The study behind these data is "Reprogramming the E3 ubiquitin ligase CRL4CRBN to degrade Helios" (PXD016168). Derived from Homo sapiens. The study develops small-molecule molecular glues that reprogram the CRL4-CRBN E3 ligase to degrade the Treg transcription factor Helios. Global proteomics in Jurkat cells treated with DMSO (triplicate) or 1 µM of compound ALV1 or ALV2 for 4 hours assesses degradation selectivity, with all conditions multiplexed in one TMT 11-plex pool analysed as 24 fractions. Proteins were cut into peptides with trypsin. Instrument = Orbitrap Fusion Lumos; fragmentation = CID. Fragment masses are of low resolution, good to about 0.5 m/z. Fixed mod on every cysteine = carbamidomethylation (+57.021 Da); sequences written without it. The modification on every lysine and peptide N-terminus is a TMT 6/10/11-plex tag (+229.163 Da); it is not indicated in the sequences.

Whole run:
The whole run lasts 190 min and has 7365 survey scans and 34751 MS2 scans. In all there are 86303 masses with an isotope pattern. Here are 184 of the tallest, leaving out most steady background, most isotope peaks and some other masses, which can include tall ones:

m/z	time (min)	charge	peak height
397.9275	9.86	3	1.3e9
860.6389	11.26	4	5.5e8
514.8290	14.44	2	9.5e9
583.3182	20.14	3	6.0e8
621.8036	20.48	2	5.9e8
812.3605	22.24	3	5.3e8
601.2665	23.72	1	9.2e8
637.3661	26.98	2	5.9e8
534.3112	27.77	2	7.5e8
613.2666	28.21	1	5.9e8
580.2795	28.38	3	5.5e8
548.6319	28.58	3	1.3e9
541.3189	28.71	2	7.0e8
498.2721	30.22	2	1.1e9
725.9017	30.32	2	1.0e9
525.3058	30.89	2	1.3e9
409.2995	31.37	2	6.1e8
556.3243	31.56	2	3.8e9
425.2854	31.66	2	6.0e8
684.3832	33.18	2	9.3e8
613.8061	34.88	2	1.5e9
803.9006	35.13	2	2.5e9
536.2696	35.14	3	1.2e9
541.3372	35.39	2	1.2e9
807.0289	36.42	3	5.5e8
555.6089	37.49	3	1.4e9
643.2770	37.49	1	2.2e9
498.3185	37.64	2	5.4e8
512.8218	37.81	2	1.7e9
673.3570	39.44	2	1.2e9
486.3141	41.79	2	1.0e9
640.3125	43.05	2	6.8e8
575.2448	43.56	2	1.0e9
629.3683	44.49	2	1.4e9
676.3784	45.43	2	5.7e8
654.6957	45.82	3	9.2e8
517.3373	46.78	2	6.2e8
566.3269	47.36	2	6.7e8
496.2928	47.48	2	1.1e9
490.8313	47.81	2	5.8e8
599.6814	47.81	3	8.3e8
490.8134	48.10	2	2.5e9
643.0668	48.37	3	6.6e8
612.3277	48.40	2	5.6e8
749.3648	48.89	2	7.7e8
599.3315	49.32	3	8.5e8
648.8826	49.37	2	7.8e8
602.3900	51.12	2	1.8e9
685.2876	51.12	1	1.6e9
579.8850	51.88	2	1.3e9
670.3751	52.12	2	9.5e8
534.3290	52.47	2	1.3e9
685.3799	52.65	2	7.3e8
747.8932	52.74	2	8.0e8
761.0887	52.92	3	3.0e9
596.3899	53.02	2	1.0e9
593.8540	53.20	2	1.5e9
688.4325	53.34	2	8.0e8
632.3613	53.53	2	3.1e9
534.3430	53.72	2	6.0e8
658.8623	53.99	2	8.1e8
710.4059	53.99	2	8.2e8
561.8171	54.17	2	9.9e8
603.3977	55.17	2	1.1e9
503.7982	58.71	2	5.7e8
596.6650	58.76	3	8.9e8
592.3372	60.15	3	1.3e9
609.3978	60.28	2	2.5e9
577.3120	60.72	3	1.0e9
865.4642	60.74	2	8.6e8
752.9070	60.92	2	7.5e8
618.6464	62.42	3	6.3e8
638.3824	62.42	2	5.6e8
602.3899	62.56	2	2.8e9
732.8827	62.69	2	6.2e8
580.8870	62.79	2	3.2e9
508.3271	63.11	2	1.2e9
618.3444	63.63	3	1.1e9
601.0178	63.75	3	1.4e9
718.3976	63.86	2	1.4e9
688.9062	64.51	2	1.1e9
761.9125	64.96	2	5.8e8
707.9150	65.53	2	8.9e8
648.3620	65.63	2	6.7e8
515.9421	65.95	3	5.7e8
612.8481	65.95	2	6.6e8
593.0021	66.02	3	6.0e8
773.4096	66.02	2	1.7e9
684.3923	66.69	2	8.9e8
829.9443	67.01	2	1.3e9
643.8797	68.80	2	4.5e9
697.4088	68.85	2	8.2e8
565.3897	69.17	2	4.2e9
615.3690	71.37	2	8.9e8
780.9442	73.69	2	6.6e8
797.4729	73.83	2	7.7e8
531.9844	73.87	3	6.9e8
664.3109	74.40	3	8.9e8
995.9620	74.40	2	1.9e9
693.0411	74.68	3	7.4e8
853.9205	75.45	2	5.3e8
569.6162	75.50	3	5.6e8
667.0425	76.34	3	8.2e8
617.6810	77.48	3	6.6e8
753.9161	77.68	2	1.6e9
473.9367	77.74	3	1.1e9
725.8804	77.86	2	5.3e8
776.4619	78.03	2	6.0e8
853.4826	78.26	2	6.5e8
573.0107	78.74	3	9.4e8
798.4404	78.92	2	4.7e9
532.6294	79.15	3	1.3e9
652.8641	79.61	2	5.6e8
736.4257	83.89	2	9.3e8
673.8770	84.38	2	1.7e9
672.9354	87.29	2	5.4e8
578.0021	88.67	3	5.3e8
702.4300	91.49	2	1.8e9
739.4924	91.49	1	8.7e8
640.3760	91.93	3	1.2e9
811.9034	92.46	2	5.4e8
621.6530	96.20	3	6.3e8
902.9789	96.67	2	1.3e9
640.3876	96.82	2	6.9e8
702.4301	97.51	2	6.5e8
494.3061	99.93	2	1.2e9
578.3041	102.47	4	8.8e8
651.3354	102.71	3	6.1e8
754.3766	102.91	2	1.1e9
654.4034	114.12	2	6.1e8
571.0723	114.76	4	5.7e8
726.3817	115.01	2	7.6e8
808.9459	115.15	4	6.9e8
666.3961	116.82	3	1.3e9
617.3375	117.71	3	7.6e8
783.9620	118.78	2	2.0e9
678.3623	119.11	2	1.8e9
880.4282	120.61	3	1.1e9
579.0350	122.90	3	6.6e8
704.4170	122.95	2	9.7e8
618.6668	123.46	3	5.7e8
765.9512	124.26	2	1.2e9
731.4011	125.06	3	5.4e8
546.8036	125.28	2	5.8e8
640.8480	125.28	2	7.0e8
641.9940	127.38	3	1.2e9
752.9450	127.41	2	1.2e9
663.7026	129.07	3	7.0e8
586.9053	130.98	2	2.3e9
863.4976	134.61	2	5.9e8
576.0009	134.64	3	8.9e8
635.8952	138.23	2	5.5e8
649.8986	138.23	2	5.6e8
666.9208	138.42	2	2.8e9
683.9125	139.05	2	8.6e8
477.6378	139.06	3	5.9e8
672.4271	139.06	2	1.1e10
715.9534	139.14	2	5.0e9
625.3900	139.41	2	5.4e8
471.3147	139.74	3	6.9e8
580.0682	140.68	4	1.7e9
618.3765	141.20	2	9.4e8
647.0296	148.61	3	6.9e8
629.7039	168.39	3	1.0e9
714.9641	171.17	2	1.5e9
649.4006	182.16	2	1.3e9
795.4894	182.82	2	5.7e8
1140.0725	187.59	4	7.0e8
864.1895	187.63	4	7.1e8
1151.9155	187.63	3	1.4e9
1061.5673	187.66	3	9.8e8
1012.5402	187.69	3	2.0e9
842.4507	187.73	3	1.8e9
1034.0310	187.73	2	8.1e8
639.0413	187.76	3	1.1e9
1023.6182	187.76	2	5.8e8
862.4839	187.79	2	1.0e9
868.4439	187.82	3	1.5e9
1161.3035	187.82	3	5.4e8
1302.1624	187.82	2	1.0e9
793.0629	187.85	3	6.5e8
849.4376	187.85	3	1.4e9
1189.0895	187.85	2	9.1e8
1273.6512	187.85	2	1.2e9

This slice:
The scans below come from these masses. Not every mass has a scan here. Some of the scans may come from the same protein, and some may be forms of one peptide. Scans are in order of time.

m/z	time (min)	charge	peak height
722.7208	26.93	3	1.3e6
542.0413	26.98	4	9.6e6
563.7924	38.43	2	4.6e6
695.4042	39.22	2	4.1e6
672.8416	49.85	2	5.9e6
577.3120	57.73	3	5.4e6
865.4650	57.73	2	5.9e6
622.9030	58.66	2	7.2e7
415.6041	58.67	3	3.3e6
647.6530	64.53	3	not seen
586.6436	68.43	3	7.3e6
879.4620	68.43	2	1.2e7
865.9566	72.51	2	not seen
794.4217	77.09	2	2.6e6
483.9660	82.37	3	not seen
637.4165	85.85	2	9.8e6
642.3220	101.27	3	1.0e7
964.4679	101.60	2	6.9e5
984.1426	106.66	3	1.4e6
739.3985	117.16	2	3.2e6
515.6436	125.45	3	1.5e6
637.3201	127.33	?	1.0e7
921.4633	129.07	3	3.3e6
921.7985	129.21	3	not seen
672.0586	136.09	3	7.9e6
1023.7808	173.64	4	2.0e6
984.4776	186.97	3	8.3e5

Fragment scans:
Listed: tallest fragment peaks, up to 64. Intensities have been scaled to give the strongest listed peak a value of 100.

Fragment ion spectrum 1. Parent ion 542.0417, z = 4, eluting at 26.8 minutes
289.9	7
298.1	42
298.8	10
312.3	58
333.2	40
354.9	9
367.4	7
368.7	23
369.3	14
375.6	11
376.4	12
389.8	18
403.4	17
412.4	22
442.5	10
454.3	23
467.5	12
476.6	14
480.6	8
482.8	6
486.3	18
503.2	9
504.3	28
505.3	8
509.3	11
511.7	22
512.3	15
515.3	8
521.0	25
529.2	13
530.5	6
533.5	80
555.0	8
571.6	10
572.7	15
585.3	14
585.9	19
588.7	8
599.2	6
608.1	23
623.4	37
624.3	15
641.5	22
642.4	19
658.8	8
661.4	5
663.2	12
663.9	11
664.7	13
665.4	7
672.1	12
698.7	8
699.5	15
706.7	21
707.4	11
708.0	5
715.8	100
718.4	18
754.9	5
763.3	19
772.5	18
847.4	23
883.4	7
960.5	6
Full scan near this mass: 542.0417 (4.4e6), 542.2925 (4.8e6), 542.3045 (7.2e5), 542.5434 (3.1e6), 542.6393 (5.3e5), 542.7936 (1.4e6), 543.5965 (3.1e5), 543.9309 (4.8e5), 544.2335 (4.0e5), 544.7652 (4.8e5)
Peaks accounted for:
  312.3 b3^2
  333.2 y8^3
  403.4 y3
  412.4 b5^2
  486.3 b2
  504.3 y4
  505.3 y4+i
  572.7 y9^2
  585.3 b8^2
  608.1 y10^2
  623.4 b3
  641.5 y5
  672.1 y11^2
  715.8 y12^2
  883.4 y7
Match: QQHLSQAFINQHTVER
ID confidence: very strong, 99%

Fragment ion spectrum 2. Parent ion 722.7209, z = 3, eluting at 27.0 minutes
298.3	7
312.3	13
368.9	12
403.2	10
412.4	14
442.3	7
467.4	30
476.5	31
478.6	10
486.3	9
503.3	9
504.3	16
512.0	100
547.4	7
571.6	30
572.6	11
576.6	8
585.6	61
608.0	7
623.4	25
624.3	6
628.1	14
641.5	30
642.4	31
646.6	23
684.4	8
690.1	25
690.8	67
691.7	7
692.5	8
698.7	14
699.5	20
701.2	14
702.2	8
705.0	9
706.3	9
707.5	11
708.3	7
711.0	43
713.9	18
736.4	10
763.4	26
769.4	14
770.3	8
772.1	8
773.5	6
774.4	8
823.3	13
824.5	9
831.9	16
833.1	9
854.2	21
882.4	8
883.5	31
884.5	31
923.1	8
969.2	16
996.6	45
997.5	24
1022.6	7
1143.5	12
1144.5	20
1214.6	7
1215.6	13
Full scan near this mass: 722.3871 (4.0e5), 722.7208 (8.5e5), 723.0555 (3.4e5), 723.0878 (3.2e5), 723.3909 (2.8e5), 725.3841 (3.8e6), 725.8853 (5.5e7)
Peaks accounted for:
  312.3 b3^2
  368.9 b4^2
  403.2 y3
  412.4 b5^2
  476.5 b6^2
  486.3 b2 or y4-H2O
  504.3 y4
  512.0 b7^2
  576.6 b8-H2O^2
  585.6 b8^2
  608.0 y10^2
  623.4 b3
  641.5 y5
  690.1 b10-H2O^2
  736.4 b4
  769.4 y6
  770.3 y6+i
  772.1 y13^2
  883.5 y7
  996.6 y8
  997.5 y8+i
  1022.6 b7
  1143.5 y9
  1214.6 y10
Match: QQHLSQAFINQHTVER picked at isotope +1
ID confidence: strong, 95%

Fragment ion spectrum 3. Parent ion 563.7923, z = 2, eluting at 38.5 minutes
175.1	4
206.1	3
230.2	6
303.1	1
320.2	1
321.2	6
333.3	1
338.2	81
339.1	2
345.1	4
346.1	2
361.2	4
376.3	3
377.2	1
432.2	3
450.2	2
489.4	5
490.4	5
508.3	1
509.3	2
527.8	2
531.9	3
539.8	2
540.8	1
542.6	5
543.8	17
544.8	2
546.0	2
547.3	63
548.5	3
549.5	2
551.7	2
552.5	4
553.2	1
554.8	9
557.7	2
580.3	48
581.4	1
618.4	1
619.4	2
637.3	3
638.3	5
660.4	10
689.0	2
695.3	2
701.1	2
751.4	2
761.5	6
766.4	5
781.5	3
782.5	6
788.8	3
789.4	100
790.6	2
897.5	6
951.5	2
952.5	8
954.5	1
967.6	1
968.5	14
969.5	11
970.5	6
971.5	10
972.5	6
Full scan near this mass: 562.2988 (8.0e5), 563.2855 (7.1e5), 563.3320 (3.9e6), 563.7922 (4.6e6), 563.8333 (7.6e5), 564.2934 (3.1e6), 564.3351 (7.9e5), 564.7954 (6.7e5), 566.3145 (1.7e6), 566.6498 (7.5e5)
Peaks accounted for:
  175.1 y1
  321.2 y2-NH3
  338.2 y2
  361.2 b1
  432.2 b2
  547.3 b3
  554.8 precursor-H2O^2
  580.3 y4
  581.4 y4+i
  660.4 b4
  695.3 y5
  761.5 a5
  766.4 y6
  789.4 b5
  790.6 b5+i
  952.5 b6
Match: MADIEYR
ID confidence: very strong, 99%

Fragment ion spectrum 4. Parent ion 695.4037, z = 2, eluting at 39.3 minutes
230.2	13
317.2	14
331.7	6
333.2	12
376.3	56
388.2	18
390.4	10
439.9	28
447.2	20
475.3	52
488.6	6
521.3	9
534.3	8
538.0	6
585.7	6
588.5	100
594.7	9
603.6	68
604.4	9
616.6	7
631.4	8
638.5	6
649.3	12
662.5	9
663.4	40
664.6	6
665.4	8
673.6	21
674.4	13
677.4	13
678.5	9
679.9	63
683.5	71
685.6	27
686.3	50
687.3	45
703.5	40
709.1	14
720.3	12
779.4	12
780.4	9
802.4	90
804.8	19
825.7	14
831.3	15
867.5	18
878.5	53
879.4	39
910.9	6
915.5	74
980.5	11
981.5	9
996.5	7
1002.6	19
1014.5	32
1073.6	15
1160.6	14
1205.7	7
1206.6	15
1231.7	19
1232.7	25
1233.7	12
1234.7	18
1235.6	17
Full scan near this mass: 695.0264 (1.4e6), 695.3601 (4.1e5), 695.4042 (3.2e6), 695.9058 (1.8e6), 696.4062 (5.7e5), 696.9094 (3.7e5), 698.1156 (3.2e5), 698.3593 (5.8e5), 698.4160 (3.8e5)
Peaks accounted for:
  317.2 b1
  376.3 y1
  388.2 b2
  447.2 a3
  475.3 b3 or y2
  588.5 y3
  686.3 precursor-H2O^2
  703.5 y4
  802.4 b6
  915.5 y6
  996.5 b8-H2O
  1002.6 y7
  1014.5 b8
  1073.6 y8
Match: SASPDDIVK
ID confidence: very strong, 99%

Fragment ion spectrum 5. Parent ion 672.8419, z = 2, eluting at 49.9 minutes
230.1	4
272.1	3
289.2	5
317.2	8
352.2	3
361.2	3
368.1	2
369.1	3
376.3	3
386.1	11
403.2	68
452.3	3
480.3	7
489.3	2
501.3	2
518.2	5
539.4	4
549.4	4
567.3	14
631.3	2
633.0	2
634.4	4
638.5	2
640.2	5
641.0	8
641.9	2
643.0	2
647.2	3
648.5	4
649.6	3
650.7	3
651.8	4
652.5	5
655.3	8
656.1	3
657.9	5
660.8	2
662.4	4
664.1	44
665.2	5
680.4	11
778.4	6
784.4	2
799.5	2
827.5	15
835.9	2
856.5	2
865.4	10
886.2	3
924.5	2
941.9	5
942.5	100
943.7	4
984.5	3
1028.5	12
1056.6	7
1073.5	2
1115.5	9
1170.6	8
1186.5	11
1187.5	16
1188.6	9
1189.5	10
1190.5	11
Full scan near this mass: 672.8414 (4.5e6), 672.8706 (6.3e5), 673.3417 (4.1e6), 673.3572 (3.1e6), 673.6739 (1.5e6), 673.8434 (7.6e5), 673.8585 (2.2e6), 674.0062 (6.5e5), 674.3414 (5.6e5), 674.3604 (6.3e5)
Peaks accounted for:
  272.1 y2-NH3
  317.2 b1
  386.1 y3-NH3
  403.2 y3
  452.3 a2
  480.3 b2
  501.3 y4-NH3
  518.2 y4
  539.4 a3
  549.4 b3-H2O
  567.3 b3
  652.5 a4
  662.4 b4-H2O
  664.1 precursor-H2O^2
  680.4 b4
  778.4 y6
  827.5 b5
  865.4 y7
  924.5 b6-H2O
  942.5 b6
  943.7 b6+i
  1028.5 y8
  1056.6 b7
  1170.6 b8
Match: SYSIFDNNR
ID confidence: very strong, 99%

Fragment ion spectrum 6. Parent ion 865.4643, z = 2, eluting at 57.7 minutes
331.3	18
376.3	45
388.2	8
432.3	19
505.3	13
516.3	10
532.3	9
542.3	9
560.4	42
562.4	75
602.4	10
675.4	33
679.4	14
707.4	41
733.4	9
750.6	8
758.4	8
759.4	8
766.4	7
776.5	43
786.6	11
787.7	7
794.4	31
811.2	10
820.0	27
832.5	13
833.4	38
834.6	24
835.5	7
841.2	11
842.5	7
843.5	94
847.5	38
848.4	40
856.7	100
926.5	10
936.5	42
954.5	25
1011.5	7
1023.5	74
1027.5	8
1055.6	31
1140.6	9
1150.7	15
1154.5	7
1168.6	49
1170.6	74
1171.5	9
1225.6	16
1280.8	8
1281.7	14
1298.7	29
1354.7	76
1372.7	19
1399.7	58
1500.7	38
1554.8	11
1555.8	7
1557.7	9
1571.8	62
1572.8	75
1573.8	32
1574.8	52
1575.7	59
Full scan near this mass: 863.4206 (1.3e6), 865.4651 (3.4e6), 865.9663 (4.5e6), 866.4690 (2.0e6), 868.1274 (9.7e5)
Peaks accounted for:
  331.3 b1
  376.3 y1
  432.3 b2
  505.3 y2
  532.3 a3
  542.3 b3-H2O
  560.4 b3
  562.4 y3
  675.4 y4
  679.4 a4
  707.4 b4
  758.4 y5-H2O
  766.4 a5
  776.5 y5
  794.4 b5
  856.7 precursor-H2O^2
  926.5 a6
  936.5 y6
  954.5 b6
  1023.5 y7
  1027.5 a7
  1055.6 b7
  1140.6 a8
  1150.7 b8-H2O
  1168.6 b8
  1170.6 y8
  1171.5 y8+i
  1225.6 b9
  1280.8 y9-H2O
  1281.7 y9-NH3
  1298.7 y9
  1354.7 b10
  1399.7 y10
Match: TTQFSCTLGEK
ID confidence: very strong, 99%

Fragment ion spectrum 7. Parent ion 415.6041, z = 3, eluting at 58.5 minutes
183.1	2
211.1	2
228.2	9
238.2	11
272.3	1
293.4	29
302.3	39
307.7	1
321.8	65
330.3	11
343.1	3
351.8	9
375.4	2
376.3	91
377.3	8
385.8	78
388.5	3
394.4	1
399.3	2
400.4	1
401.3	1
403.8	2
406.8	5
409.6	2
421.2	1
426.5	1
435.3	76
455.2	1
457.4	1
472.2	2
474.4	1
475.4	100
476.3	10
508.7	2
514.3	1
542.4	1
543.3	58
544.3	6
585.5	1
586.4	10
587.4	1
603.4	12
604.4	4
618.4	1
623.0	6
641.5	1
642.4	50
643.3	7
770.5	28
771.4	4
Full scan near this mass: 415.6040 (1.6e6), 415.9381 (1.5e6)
Peaks accounted for:
  238.2 y2^2
  302.3 y3^2
  321.8 b4^2
  351.8 y4^2
  376.3 y1
  377.3 y1+i
  385.8 b5^2
  435.3 b6^2
  475.4 y2
  476.3 y2+i
  543.3 b3
  544.3 b3+i
  586.4 y3-NH3
  587.4 y3-NH3+i
  603.4 y3
  604.4 y3+i
  642.4 b4
  643.3 b4+i
  770.5 b5
  771.4 b5+i
Match: ELAVQVK
ID confidence: very strong, 99%

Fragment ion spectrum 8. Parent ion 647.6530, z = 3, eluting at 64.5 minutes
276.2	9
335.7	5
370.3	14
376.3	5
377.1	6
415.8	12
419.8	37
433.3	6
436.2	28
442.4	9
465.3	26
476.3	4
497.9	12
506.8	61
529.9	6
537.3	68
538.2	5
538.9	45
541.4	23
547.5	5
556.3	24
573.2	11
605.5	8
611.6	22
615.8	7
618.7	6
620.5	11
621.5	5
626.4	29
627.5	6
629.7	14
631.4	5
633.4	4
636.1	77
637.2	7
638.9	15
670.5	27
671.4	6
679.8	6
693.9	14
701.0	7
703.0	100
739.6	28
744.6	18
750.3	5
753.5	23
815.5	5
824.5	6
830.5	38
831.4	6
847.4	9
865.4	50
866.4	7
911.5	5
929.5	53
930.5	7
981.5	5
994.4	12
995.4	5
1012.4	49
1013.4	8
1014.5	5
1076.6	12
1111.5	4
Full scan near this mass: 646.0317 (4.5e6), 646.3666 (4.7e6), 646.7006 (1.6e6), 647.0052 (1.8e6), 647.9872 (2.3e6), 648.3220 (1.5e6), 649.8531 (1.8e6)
Peaks accounted for:
  276.2 y2
  376.3 y6^2
  415.8 b5^2
  433.3 y7^2
  436.2 y3
  442.4 b2
  465.3 b6^2
  497.9 y8-H2O^2
  506.8 y8^2
  529.9 b7-H2O^2
  537.3 y4
  538.2 y4+i
  538.9 b7^2
  541.4 b3
  556.3 y9^2
  636.1 y10^2
  670.5 b4
  671.4 b4+i
  693.9 b10-H2O^2
  701.0 y11^2
  703.0 b10^2
  744.6 b11-H2O^2
  750.3 y12^2
  753.5 b11^2
  824.5 b12-H2O^2
  830.5 b5
  831.4 b5+i
  847.4 y7-H2O
  865.4 y7
  866.4 y7+i
  911.5 b6-H2O
  929.5 b6
  930.5 b6+i
  994.4 y8-H2O
  1012.4 y8
  1013.4 y8+i
  1076.6 b7
  1111.5 y9
Match: LVVECVM[Oxidation]NN[Deamidated]VTCTR
ID confidence: weak, 60%
Other candidates: LVVECVM[Oxidation]N[Deamidated]NVTCTR, very weak, 35%

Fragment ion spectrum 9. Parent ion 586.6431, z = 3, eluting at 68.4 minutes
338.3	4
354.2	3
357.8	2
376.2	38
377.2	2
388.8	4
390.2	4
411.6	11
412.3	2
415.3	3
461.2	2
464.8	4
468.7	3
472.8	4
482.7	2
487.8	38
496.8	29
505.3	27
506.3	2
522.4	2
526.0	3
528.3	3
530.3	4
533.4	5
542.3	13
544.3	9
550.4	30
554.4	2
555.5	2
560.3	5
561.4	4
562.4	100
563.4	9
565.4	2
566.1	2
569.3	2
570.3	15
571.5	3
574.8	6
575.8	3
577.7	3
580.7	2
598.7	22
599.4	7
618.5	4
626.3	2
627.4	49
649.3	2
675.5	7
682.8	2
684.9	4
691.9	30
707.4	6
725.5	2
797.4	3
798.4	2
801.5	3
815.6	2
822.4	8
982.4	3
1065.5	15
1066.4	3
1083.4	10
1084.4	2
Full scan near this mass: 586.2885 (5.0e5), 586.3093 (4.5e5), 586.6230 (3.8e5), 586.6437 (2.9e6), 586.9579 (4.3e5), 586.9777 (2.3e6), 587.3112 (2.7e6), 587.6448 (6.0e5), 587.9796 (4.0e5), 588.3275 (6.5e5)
Compared with scan 6, the neutral mass is about 27.99 Da heavier. Recurring here: that scan's b3, b4, y1, y2, y3 and y4. Shifted by that mass: that scan's b5 to 822.4, b6 to 982.4, b7 to 1083.4.
Peaks accounted for:
  376.2 y1
  377.2 y1+i
  388.8 y5^2
  411.6 b5^2
  468.7 y6^2
  482.7 b6-H2O^2
  505.3 y2
  506.3 y2+i
  542.3 b7^2 or b3-H2O
  544.3 y3-H2O
  560.3 b3
  562.4 y3
  563.4 y3+i
  598.7 b8^2
  627.4 b9^2
  675.5 y4
  691.9 b10^2
  707.4 b4
  822.4 b5
  982.4 b6
  1065.5 b7-H2O
  1066.4 b7-H2O+i
  1083.4 b7
  1084.4 b7+i
Match: TTQFS[Formyl]CTLGEK
ID confidence: strong, 90%

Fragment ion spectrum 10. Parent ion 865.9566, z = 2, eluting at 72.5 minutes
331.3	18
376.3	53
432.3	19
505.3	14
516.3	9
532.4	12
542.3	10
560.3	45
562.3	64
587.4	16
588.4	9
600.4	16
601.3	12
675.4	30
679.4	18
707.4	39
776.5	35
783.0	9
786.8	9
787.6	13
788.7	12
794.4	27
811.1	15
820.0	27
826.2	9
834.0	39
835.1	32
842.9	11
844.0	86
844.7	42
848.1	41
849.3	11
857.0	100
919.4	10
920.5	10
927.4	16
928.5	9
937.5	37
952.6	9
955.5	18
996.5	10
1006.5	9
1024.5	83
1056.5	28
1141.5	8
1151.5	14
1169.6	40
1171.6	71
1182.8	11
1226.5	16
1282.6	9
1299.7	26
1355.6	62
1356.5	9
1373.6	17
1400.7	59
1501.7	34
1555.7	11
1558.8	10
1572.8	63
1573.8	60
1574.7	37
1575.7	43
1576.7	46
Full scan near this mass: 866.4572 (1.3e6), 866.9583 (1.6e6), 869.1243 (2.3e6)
Peaks accounted for: none made
Match: no confident match

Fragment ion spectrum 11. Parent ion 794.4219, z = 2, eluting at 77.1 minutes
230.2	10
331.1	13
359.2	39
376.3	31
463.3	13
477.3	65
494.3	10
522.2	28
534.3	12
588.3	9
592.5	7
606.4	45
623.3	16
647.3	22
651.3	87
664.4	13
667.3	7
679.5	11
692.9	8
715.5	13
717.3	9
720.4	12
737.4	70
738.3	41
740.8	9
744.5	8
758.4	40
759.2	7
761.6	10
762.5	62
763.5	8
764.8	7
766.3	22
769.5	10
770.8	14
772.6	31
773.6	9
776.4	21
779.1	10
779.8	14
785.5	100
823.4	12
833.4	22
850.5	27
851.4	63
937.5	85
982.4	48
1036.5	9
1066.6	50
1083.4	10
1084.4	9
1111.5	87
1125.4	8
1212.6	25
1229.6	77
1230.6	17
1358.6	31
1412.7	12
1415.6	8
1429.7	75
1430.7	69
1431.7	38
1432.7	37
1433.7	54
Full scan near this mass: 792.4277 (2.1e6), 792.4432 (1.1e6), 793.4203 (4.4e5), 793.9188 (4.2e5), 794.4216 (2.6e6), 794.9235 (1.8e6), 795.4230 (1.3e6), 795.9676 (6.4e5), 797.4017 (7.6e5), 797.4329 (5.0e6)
Peaks accounted for:
  331.1 a1
  359.2 b1
  376.3 y1
  477.3 y2
  494.3 a2
  522.2 b2
  588.3 y3-H2O
  606.4 y3
  623.3 a3
  651.3 b3
  720.4 y4-NH3 or b4-H2O
  737.4 y4
  785.5 precursor-H2O^2
  823.4 a5
  833.4 b5-H2O or y5-NH3
  850.5 y5
  851.4 b5
  937.5 y6
  982.4 b6
  1066.6 y7
  1111.5 b7
  1212.6 b8
  1229.6 y8
  1230.6 y8+i
Match: EYESLMETK
ID confidence: very strong, 99%

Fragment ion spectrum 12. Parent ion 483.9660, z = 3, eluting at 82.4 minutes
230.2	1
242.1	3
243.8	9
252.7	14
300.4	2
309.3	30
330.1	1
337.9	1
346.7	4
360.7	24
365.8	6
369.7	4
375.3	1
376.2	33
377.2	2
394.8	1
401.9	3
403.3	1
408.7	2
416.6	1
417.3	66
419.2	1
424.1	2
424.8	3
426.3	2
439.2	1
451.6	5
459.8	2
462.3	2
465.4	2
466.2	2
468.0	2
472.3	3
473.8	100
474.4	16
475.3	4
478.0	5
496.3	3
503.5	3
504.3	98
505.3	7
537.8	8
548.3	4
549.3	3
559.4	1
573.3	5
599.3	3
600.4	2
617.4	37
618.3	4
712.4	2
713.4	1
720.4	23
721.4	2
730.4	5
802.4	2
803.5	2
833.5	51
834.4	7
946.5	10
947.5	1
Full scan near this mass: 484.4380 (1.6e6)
Peaks accounted for:
  252.7 y2^2
  309.3 y3^2
  360.7 b4^2
  365.8 y4^2
  376.2 y1
  377.2 y1+i
  417.3 b5^2
  473.8 b6^2
  496.3 y6^2
  504.3 y2
  505.3 y2+i
  537.8 b7^2
  573.3 b3
  617.4 y3
  618.3 y3+i
  720.4 b4
  721.4 b4+i
  730.4 y4
  833.5 b5
  834.4 b5+i
  946.5 b6
  947.5 b6+i
Match: TQNFLIQK
ID confidence: very strong, 99%

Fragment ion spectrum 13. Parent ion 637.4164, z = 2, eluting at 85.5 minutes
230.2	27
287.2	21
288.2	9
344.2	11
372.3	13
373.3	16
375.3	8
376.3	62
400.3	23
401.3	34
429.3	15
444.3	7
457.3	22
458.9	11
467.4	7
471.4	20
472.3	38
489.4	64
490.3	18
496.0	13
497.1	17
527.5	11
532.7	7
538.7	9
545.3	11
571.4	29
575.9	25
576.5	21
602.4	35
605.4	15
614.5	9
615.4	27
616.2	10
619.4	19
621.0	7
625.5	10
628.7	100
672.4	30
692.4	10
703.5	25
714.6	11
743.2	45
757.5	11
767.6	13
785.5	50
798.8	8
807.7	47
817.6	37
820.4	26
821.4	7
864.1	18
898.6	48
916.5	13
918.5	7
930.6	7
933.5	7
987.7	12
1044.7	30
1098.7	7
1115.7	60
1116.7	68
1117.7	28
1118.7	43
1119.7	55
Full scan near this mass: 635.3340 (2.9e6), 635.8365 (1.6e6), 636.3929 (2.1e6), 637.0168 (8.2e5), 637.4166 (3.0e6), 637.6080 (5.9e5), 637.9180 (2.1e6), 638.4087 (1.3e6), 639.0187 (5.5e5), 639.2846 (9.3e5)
Peaks accounted for:
  287.2 b1
  344.2 b2
  376.3 y1
  429.3 a3
  457.3 b3
  471.4 y2-H2O
  472.3 y2-NH3
  489.4 y2
  490.3 y2+i
  571.4 b4
  602.4 y3
  628.7 precursor-H2O^2
  672.4 b5
  703.5 y4
  757.5 a6
  767.6 b6-H2O
  785.5 b6
  817.6 y5
  898.6 b7
  930.6 y6
  987.7 y7
Match: GGLNTILK
ID confidence: very strong, 99%

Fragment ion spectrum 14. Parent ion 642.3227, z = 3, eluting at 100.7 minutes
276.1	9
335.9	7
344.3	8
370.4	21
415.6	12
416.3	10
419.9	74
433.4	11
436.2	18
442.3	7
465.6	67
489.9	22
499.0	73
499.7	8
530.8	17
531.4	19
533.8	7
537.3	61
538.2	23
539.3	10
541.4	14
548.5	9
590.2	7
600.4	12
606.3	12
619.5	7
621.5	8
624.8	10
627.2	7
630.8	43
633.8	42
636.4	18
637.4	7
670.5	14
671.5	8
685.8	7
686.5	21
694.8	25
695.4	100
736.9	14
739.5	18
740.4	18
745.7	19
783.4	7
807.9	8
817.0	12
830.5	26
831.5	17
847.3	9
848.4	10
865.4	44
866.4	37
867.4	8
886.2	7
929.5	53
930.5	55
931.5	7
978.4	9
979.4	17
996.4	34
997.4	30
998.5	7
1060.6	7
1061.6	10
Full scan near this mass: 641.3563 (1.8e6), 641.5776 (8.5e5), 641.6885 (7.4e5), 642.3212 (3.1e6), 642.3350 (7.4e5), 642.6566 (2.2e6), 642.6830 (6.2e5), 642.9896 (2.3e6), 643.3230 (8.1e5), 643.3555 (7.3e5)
Peaks accounted for:
  276.1 y2
  433.4 y7^2
  436.2 y3
  442.3 b2
  499.0 y8^2
  530.8 b7^2
  537.3 y4
  538.2 y4+i
  541.4 b3
  548.5 y9^2
  670.5 b4
  685.8 b10-H2O^2
  694.8 b10^2
  830.5 b5
  831.5 b5+i
  847.3 y7-H2O
  848.4 y7-NH3
  865.4 y7
  929.5 b6
  978.4 y8-H2O
  979.4 y8-NH3
  996.4 y8
  1060.6 b7
Match: LVVECVMNN[Deamidated]VTCTR
ID confidence: moderate, 65%
Other candidates: LVVECVMN[Deamidated]NVTCTR, very weak, 25%

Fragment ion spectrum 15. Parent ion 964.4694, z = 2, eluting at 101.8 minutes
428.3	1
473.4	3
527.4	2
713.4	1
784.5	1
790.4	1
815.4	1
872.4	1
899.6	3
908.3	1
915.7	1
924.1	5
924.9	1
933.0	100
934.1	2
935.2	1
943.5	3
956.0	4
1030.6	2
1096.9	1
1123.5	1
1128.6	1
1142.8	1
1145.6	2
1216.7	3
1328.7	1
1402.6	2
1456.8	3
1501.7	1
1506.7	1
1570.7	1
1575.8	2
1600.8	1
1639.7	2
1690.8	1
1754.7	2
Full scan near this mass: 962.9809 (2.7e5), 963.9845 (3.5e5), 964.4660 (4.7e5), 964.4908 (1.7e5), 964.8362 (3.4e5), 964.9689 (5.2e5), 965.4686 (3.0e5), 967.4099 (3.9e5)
Peaks accounted for: none made
Match: EFGSM[Oxidation]VLELNASDDR
ID confidence: weak, 60%

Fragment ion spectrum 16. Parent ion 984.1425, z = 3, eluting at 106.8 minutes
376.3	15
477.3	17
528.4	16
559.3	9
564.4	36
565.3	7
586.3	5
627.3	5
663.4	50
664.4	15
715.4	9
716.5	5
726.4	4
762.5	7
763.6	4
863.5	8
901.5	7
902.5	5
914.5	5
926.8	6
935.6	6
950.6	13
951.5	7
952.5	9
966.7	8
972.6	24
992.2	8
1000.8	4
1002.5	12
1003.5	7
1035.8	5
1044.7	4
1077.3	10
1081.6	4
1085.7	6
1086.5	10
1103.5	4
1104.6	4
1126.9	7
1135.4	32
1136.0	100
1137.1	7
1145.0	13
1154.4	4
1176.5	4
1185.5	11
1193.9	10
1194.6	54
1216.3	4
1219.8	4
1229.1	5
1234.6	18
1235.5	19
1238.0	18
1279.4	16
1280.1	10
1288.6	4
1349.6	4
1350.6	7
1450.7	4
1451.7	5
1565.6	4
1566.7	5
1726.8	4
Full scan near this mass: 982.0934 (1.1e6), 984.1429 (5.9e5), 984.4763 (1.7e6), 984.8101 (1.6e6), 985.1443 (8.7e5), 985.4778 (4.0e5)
Peaks accounted for:
  376.3 y1
  477.3 y2
  559.3 b3
  564.4 y3
  565.3 y3+i
  663.4 y4
  664.4 y4+i
  715.4 b5
  716.5 b5+i
  762.5 y5
  763.6 y5+i
  863.5 y6
  901.5 b7
  902.5 b7+i
  935.6 b16^2
  950.6 y7
  951.5 y7+i
  992.2 b17-H2O^2
  1002.5 b8
  1003.5 b8+i
  1081.6 y8
  1103.5 b9
  1135.4 b20-H2O^2
  1145.0 b20^2
  1185.5 b21-H2O^2 or b21-NH3^2
  1193.9 b21^2
  1234.6 b10
  1238.0 b22^2
  1349.6 b11
  1450.7 b12
  1565.6 b13
  1566.7 b13+i
Match: ETVGVDATTMDTDCGSMSTVVSTK
ID confidence: very strong, 99%

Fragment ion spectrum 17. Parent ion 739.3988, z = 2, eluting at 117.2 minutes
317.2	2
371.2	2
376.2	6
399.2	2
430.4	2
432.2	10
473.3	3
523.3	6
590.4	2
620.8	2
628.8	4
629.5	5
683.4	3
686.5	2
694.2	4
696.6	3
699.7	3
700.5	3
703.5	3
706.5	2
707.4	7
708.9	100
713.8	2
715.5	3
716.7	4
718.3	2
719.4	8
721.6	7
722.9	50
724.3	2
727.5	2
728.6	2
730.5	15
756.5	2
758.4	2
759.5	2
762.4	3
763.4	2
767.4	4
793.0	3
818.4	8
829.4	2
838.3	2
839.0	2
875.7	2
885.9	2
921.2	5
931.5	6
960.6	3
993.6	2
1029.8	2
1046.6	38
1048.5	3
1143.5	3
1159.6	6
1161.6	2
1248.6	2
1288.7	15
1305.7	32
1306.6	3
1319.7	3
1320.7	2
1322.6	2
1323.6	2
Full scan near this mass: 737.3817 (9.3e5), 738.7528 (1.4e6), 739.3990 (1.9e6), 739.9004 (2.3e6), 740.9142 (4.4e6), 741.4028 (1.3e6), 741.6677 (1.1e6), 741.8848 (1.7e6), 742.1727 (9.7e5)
Peaks accounted for: none made
Match: unknown

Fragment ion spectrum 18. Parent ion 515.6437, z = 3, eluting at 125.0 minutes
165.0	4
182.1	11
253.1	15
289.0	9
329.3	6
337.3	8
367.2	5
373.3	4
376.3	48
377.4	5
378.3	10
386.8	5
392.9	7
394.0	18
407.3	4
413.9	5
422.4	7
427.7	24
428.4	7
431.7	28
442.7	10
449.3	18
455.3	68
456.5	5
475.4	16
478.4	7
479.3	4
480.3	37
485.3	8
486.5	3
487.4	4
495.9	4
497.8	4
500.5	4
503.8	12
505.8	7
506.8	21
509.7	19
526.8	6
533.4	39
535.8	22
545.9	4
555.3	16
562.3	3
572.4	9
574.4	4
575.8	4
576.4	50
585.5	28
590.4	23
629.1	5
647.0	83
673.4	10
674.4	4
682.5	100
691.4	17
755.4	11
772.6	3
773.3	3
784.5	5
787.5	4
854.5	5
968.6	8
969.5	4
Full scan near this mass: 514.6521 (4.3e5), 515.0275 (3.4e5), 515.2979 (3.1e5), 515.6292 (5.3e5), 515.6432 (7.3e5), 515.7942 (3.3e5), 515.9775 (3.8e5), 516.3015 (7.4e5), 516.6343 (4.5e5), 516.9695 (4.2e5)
Peaks accounted for:
  182.1 y1
  253.1 y2
  367.2 b1
  394.0 b9^3
  431.7 b10^3
  455.3 b11^3
  480.3 b2
  509.7 precursor-H2O^3
  533.4 y10^2
  647.0 b10^2
  673.4 b11-H2O^2
  682.5 b11^2
  968.6 y9
  969.5 y9+i
Match: HLPPAALHLIAY
ID confidence: very strong, 99%

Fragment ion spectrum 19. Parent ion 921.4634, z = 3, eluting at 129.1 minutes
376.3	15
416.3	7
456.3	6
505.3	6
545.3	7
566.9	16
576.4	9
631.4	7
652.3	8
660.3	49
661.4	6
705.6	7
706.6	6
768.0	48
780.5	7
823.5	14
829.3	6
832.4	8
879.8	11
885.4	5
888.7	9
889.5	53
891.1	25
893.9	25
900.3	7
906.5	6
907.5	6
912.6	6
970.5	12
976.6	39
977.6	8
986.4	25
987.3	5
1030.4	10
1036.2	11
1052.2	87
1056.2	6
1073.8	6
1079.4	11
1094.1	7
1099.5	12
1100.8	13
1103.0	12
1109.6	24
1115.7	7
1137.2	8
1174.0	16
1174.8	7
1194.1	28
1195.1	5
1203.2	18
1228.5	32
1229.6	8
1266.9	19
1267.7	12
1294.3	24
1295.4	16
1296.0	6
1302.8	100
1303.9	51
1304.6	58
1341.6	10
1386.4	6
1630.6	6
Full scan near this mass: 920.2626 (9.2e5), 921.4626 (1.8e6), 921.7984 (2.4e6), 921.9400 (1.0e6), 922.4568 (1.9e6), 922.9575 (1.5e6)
Peaks accounted for:
  376.3 y1
  416.3 b2
  505.3 y2
  545.3 b3
  566.9 y7^2
  631.4 y8^2
  652.3 y3
  660.3 b4
  661.4 b4+i
  768.0 y10^2
  780.5 y4
  823.5 b5 or y11-H2O^2
  832.4 y11^2
  889.5 y12^2
  893.9 b12^2
  970.5 y13^2
  976.6 y6
  977.6 y6+i
  986.4 b6
  987.3 b6+i
  1052.2 y14^2
  1056.2 b15^2
  1099.5 b7
  1100.8 y15-H2O^2
  1109.6 y15^2
  1115.7 y7-NH3
  1174.0 y16^2
  1194.1 b17^2
  1228.5 b8
  1341.6 b9
  1630.6 b11
Match: GEEDYYLELCERPVQFEK
ID confidence: very strong, 99%

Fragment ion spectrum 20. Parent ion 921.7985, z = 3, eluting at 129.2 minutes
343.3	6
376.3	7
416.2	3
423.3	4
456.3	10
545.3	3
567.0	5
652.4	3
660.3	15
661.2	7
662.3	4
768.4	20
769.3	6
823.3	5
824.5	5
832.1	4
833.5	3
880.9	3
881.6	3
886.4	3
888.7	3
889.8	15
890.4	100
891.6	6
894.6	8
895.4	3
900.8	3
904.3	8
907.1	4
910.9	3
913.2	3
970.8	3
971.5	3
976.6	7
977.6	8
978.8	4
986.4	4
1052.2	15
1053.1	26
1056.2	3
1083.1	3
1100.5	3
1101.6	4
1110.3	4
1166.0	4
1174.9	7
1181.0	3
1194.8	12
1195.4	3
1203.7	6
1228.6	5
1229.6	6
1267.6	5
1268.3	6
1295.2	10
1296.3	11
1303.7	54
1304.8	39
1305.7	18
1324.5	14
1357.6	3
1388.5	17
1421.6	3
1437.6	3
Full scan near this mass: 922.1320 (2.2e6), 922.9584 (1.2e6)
Peaks accounted for:
  376.3 y1
  416.2 b2
  545.3 b3
  652.4 y3
  660.3 b4
  661.2 b4+i
  768.4 y10^2
  823.3 b5
  970.8 y13^2
  976.6 y6
  986.4 b6
  1052.2 y14^2
  1056.2 b15^2
  1228.6 b8
  1421.6 y9
Match: GEEDYYLELCERPVQFEK picked at isotope +1
ID confidence: very strong, 98%

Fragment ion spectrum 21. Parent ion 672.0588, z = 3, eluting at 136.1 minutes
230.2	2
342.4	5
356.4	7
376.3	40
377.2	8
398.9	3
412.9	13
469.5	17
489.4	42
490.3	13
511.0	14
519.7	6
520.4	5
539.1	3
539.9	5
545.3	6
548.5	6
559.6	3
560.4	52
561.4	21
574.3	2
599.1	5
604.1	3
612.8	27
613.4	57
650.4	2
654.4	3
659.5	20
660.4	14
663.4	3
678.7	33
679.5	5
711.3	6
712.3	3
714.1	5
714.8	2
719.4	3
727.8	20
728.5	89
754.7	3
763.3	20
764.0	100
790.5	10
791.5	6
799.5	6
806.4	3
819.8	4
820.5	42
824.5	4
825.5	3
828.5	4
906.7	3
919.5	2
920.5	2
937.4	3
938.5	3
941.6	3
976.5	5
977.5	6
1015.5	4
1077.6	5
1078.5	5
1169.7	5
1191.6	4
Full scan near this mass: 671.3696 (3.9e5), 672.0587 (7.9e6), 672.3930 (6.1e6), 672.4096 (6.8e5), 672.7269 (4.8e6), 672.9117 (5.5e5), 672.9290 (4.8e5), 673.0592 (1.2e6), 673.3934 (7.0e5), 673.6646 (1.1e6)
Peaks accounted for:
  376.3 y1
  377.2 y1+i
  412.9 b5^2
  469.5 b6^2
  489.4 y2
  490.3 y2+i
  511.0 b7-H2O^2
  519.7 b7^2
  548.5 b8^2
  560.4 y3
  561.4 y3+i
  574.3 b3
  612.8 b9^2
  659.5 y4
  678.7 b10^2
  711.3 b4
  712.3 b4+i
  727.8 b11^2
  763.3 b12^2
  790.5 y5
  791.5 y5+i
  806.4 b5-H2O
  824.5 b5
  825.5 b5+i
  976.5 y7
Match: LACHILTGEMVAIK
ID confidence: very strong, 99%

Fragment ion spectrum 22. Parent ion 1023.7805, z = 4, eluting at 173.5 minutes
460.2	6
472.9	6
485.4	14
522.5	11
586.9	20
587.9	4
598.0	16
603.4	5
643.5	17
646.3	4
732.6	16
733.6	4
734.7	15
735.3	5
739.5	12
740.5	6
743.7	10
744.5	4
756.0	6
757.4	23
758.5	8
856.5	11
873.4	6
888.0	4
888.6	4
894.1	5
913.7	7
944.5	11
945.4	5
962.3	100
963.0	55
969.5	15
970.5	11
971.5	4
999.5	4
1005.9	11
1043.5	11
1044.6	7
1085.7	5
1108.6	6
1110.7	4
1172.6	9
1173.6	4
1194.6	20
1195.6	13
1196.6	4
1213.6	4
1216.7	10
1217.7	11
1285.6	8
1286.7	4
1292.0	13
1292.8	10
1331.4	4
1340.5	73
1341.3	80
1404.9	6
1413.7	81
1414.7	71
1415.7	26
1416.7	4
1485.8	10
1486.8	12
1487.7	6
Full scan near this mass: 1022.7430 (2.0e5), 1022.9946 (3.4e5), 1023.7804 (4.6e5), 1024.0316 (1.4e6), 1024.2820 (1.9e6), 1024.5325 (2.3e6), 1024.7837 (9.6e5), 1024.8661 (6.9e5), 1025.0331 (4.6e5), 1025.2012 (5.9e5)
Peaks accounted for:
  485.4 y9^2
  522.5 b7^2
  586.9 b8^2
  598.0 y11^2
  603.4 y5
  643.5 b9^2
  732.6 y14^2
  744.5 b4
  757.4 y7-H2O
  758.5 y7-H2O+i
  873.4 b5
  913.7 y18^2
  944.5 b6
  945.4 b6+i
  962.3 y19^2
  969.5 y9
  970.5 y9+i
  1005.9 y20^2
  1043.5 b7
  1044.6 b7+i
  1085.7 b18^2
  1110.7 y22^2
  1172.6 b8
  1194.6 y11
  1195.6 y11+i
  1285.6 b9
  1286.7 b9+i
  1292.0 y26^2
  1331.4 y27-H2O^2
  1340.5 y27^2
  1413.7 b10
  1414.7 b10+i
Match: QQEEEAVELQPPPPAPLSPPPPAPTAPQPPGDPLMSR
ID confidence: strong, 90%

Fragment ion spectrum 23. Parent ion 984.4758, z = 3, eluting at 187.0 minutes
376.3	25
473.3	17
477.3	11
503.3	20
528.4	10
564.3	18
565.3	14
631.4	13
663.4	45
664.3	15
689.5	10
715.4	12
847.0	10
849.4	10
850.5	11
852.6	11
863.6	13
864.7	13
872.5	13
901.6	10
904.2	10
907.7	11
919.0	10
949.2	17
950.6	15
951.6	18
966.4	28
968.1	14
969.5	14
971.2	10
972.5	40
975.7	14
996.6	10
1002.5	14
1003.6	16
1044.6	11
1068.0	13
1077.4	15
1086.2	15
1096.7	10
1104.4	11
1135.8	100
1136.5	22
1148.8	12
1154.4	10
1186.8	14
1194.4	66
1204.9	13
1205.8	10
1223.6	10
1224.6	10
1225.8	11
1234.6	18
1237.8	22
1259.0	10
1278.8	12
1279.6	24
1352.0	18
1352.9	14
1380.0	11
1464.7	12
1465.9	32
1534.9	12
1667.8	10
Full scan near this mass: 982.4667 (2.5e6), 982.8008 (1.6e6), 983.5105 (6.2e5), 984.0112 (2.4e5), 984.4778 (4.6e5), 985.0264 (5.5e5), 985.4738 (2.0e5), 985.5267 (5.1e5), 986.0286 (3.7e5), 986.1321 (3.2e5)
Peaks accounted for:
  376.3 y1
  477.3 y2
  564.3 y3
  663.4 y4
  664.3 y4+i
  715.4 b5
  863.6 y6 or b14^2
  901.6 b7
  950.6 y7
  1002.5 b8
  1044.6 b18^2
  1135.8 b20-H2O^2
  1194.4 b21^2
  1225.8 y10
  1234.6 b10
Match: ETVGVDATTMDTDCGSMSTVVSTK picked at isotope +1
ID confidence: strong, 90%

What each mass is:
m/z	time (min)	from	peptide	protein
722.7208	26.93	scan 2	QQHLSQAFINQHTVER picked at isotope +1	ZC3H8
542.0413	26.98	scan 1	QQHLSQAFINQHTVER	ZC3H8
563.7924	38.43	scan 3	MADIEYR	RFC5
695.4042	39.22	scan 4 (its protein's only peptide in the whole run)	SASPDDIVK	HBS1L (rests on one peptide)
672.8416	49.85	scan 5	SYSIFDNNR	SCAPER
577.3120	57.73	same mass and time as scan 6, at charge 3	TTQFSCTLGEK	FABP5
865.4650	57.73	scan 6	TTQFSCTLGEK	FABP5
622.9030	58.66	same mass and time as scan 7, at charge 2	ELAVQVK	DDX24
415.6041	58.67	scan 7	ELAVQVK	DDX24
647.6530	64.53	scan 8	LVVECVM[Oxidation]NN[Deamidated]VTCTR (site uncertain)	FABP5
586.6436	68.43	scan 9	TTQFS[Formyl]CTLGEK	FABP5
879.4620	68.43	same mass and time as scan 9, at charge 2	TTQFS[Formyl]CTLGEK	FABP5
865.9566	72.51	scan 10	unknown	-
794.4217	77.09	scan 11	EYESLMETK	SCAPER
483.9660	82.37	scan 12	TQNFLIQK	BCL10
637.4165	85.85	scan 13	GGLNTILK	RICTOR
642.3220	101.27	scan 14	LVVECVMNN[Deamidated]VTCTR (site uncertain)	FABP5
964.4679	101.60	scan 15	EFGSM[Oxidation]VLELNASDDR (uncertain)	RFC5, if the peptide is right
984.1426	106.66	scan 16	ETVGVDATTMDTDCGSMSTVVSTK	RICTOR
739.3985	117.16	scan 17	unknown	-
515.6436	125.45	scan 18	HLPPAALHLIAY	BAZ1B
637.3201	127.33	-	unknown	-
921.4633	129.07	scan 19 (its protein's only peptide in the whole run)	GEEDYYLELCERPVQFEK	RMC1 (rests on one peptide)
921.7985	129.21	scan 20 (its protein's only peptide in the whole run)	GEEDYYLELCERPVQFEK picked at isotope +1	RMC1 (rests on one peptide)
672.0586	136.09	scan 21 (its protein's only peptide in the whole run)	LACHILTGEMVAIK	MELK (rests on one peptide)
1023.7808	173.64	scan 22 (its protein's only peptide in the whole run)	QQEEEAVELQPPPPAPLSPPPPAPTAPQPPGDPLMSR	PPP1R18 (rests on one peptide)
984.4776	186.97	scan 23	ETVGVDATTMDTDCGSMSTVVSTK picked at isotope +1	RICTOR

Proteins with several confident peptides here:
- Scans 5 and 11: 2 peptides of S phase cyclin A-associated protein in the endoplasmic reticulum (SCAPER, Q9BY12). These scans cover residues 885-893 and 1157-1165 of its 1400 residues.
- Scans 6, 8, 9 and 14: 2 peptides of Fatty acid-binding protein 5 (FABP5, Q01469). These scans cover residues 62-72 and 116-129 of its 135 residues.
- Scans 13, 16 and 23: 2 peptides of Rapamycin-insensitive companion of mTOR (RICTOR, Q6R327). These scans cover residues 206-213 and 1239-1262 of its 1708 residues.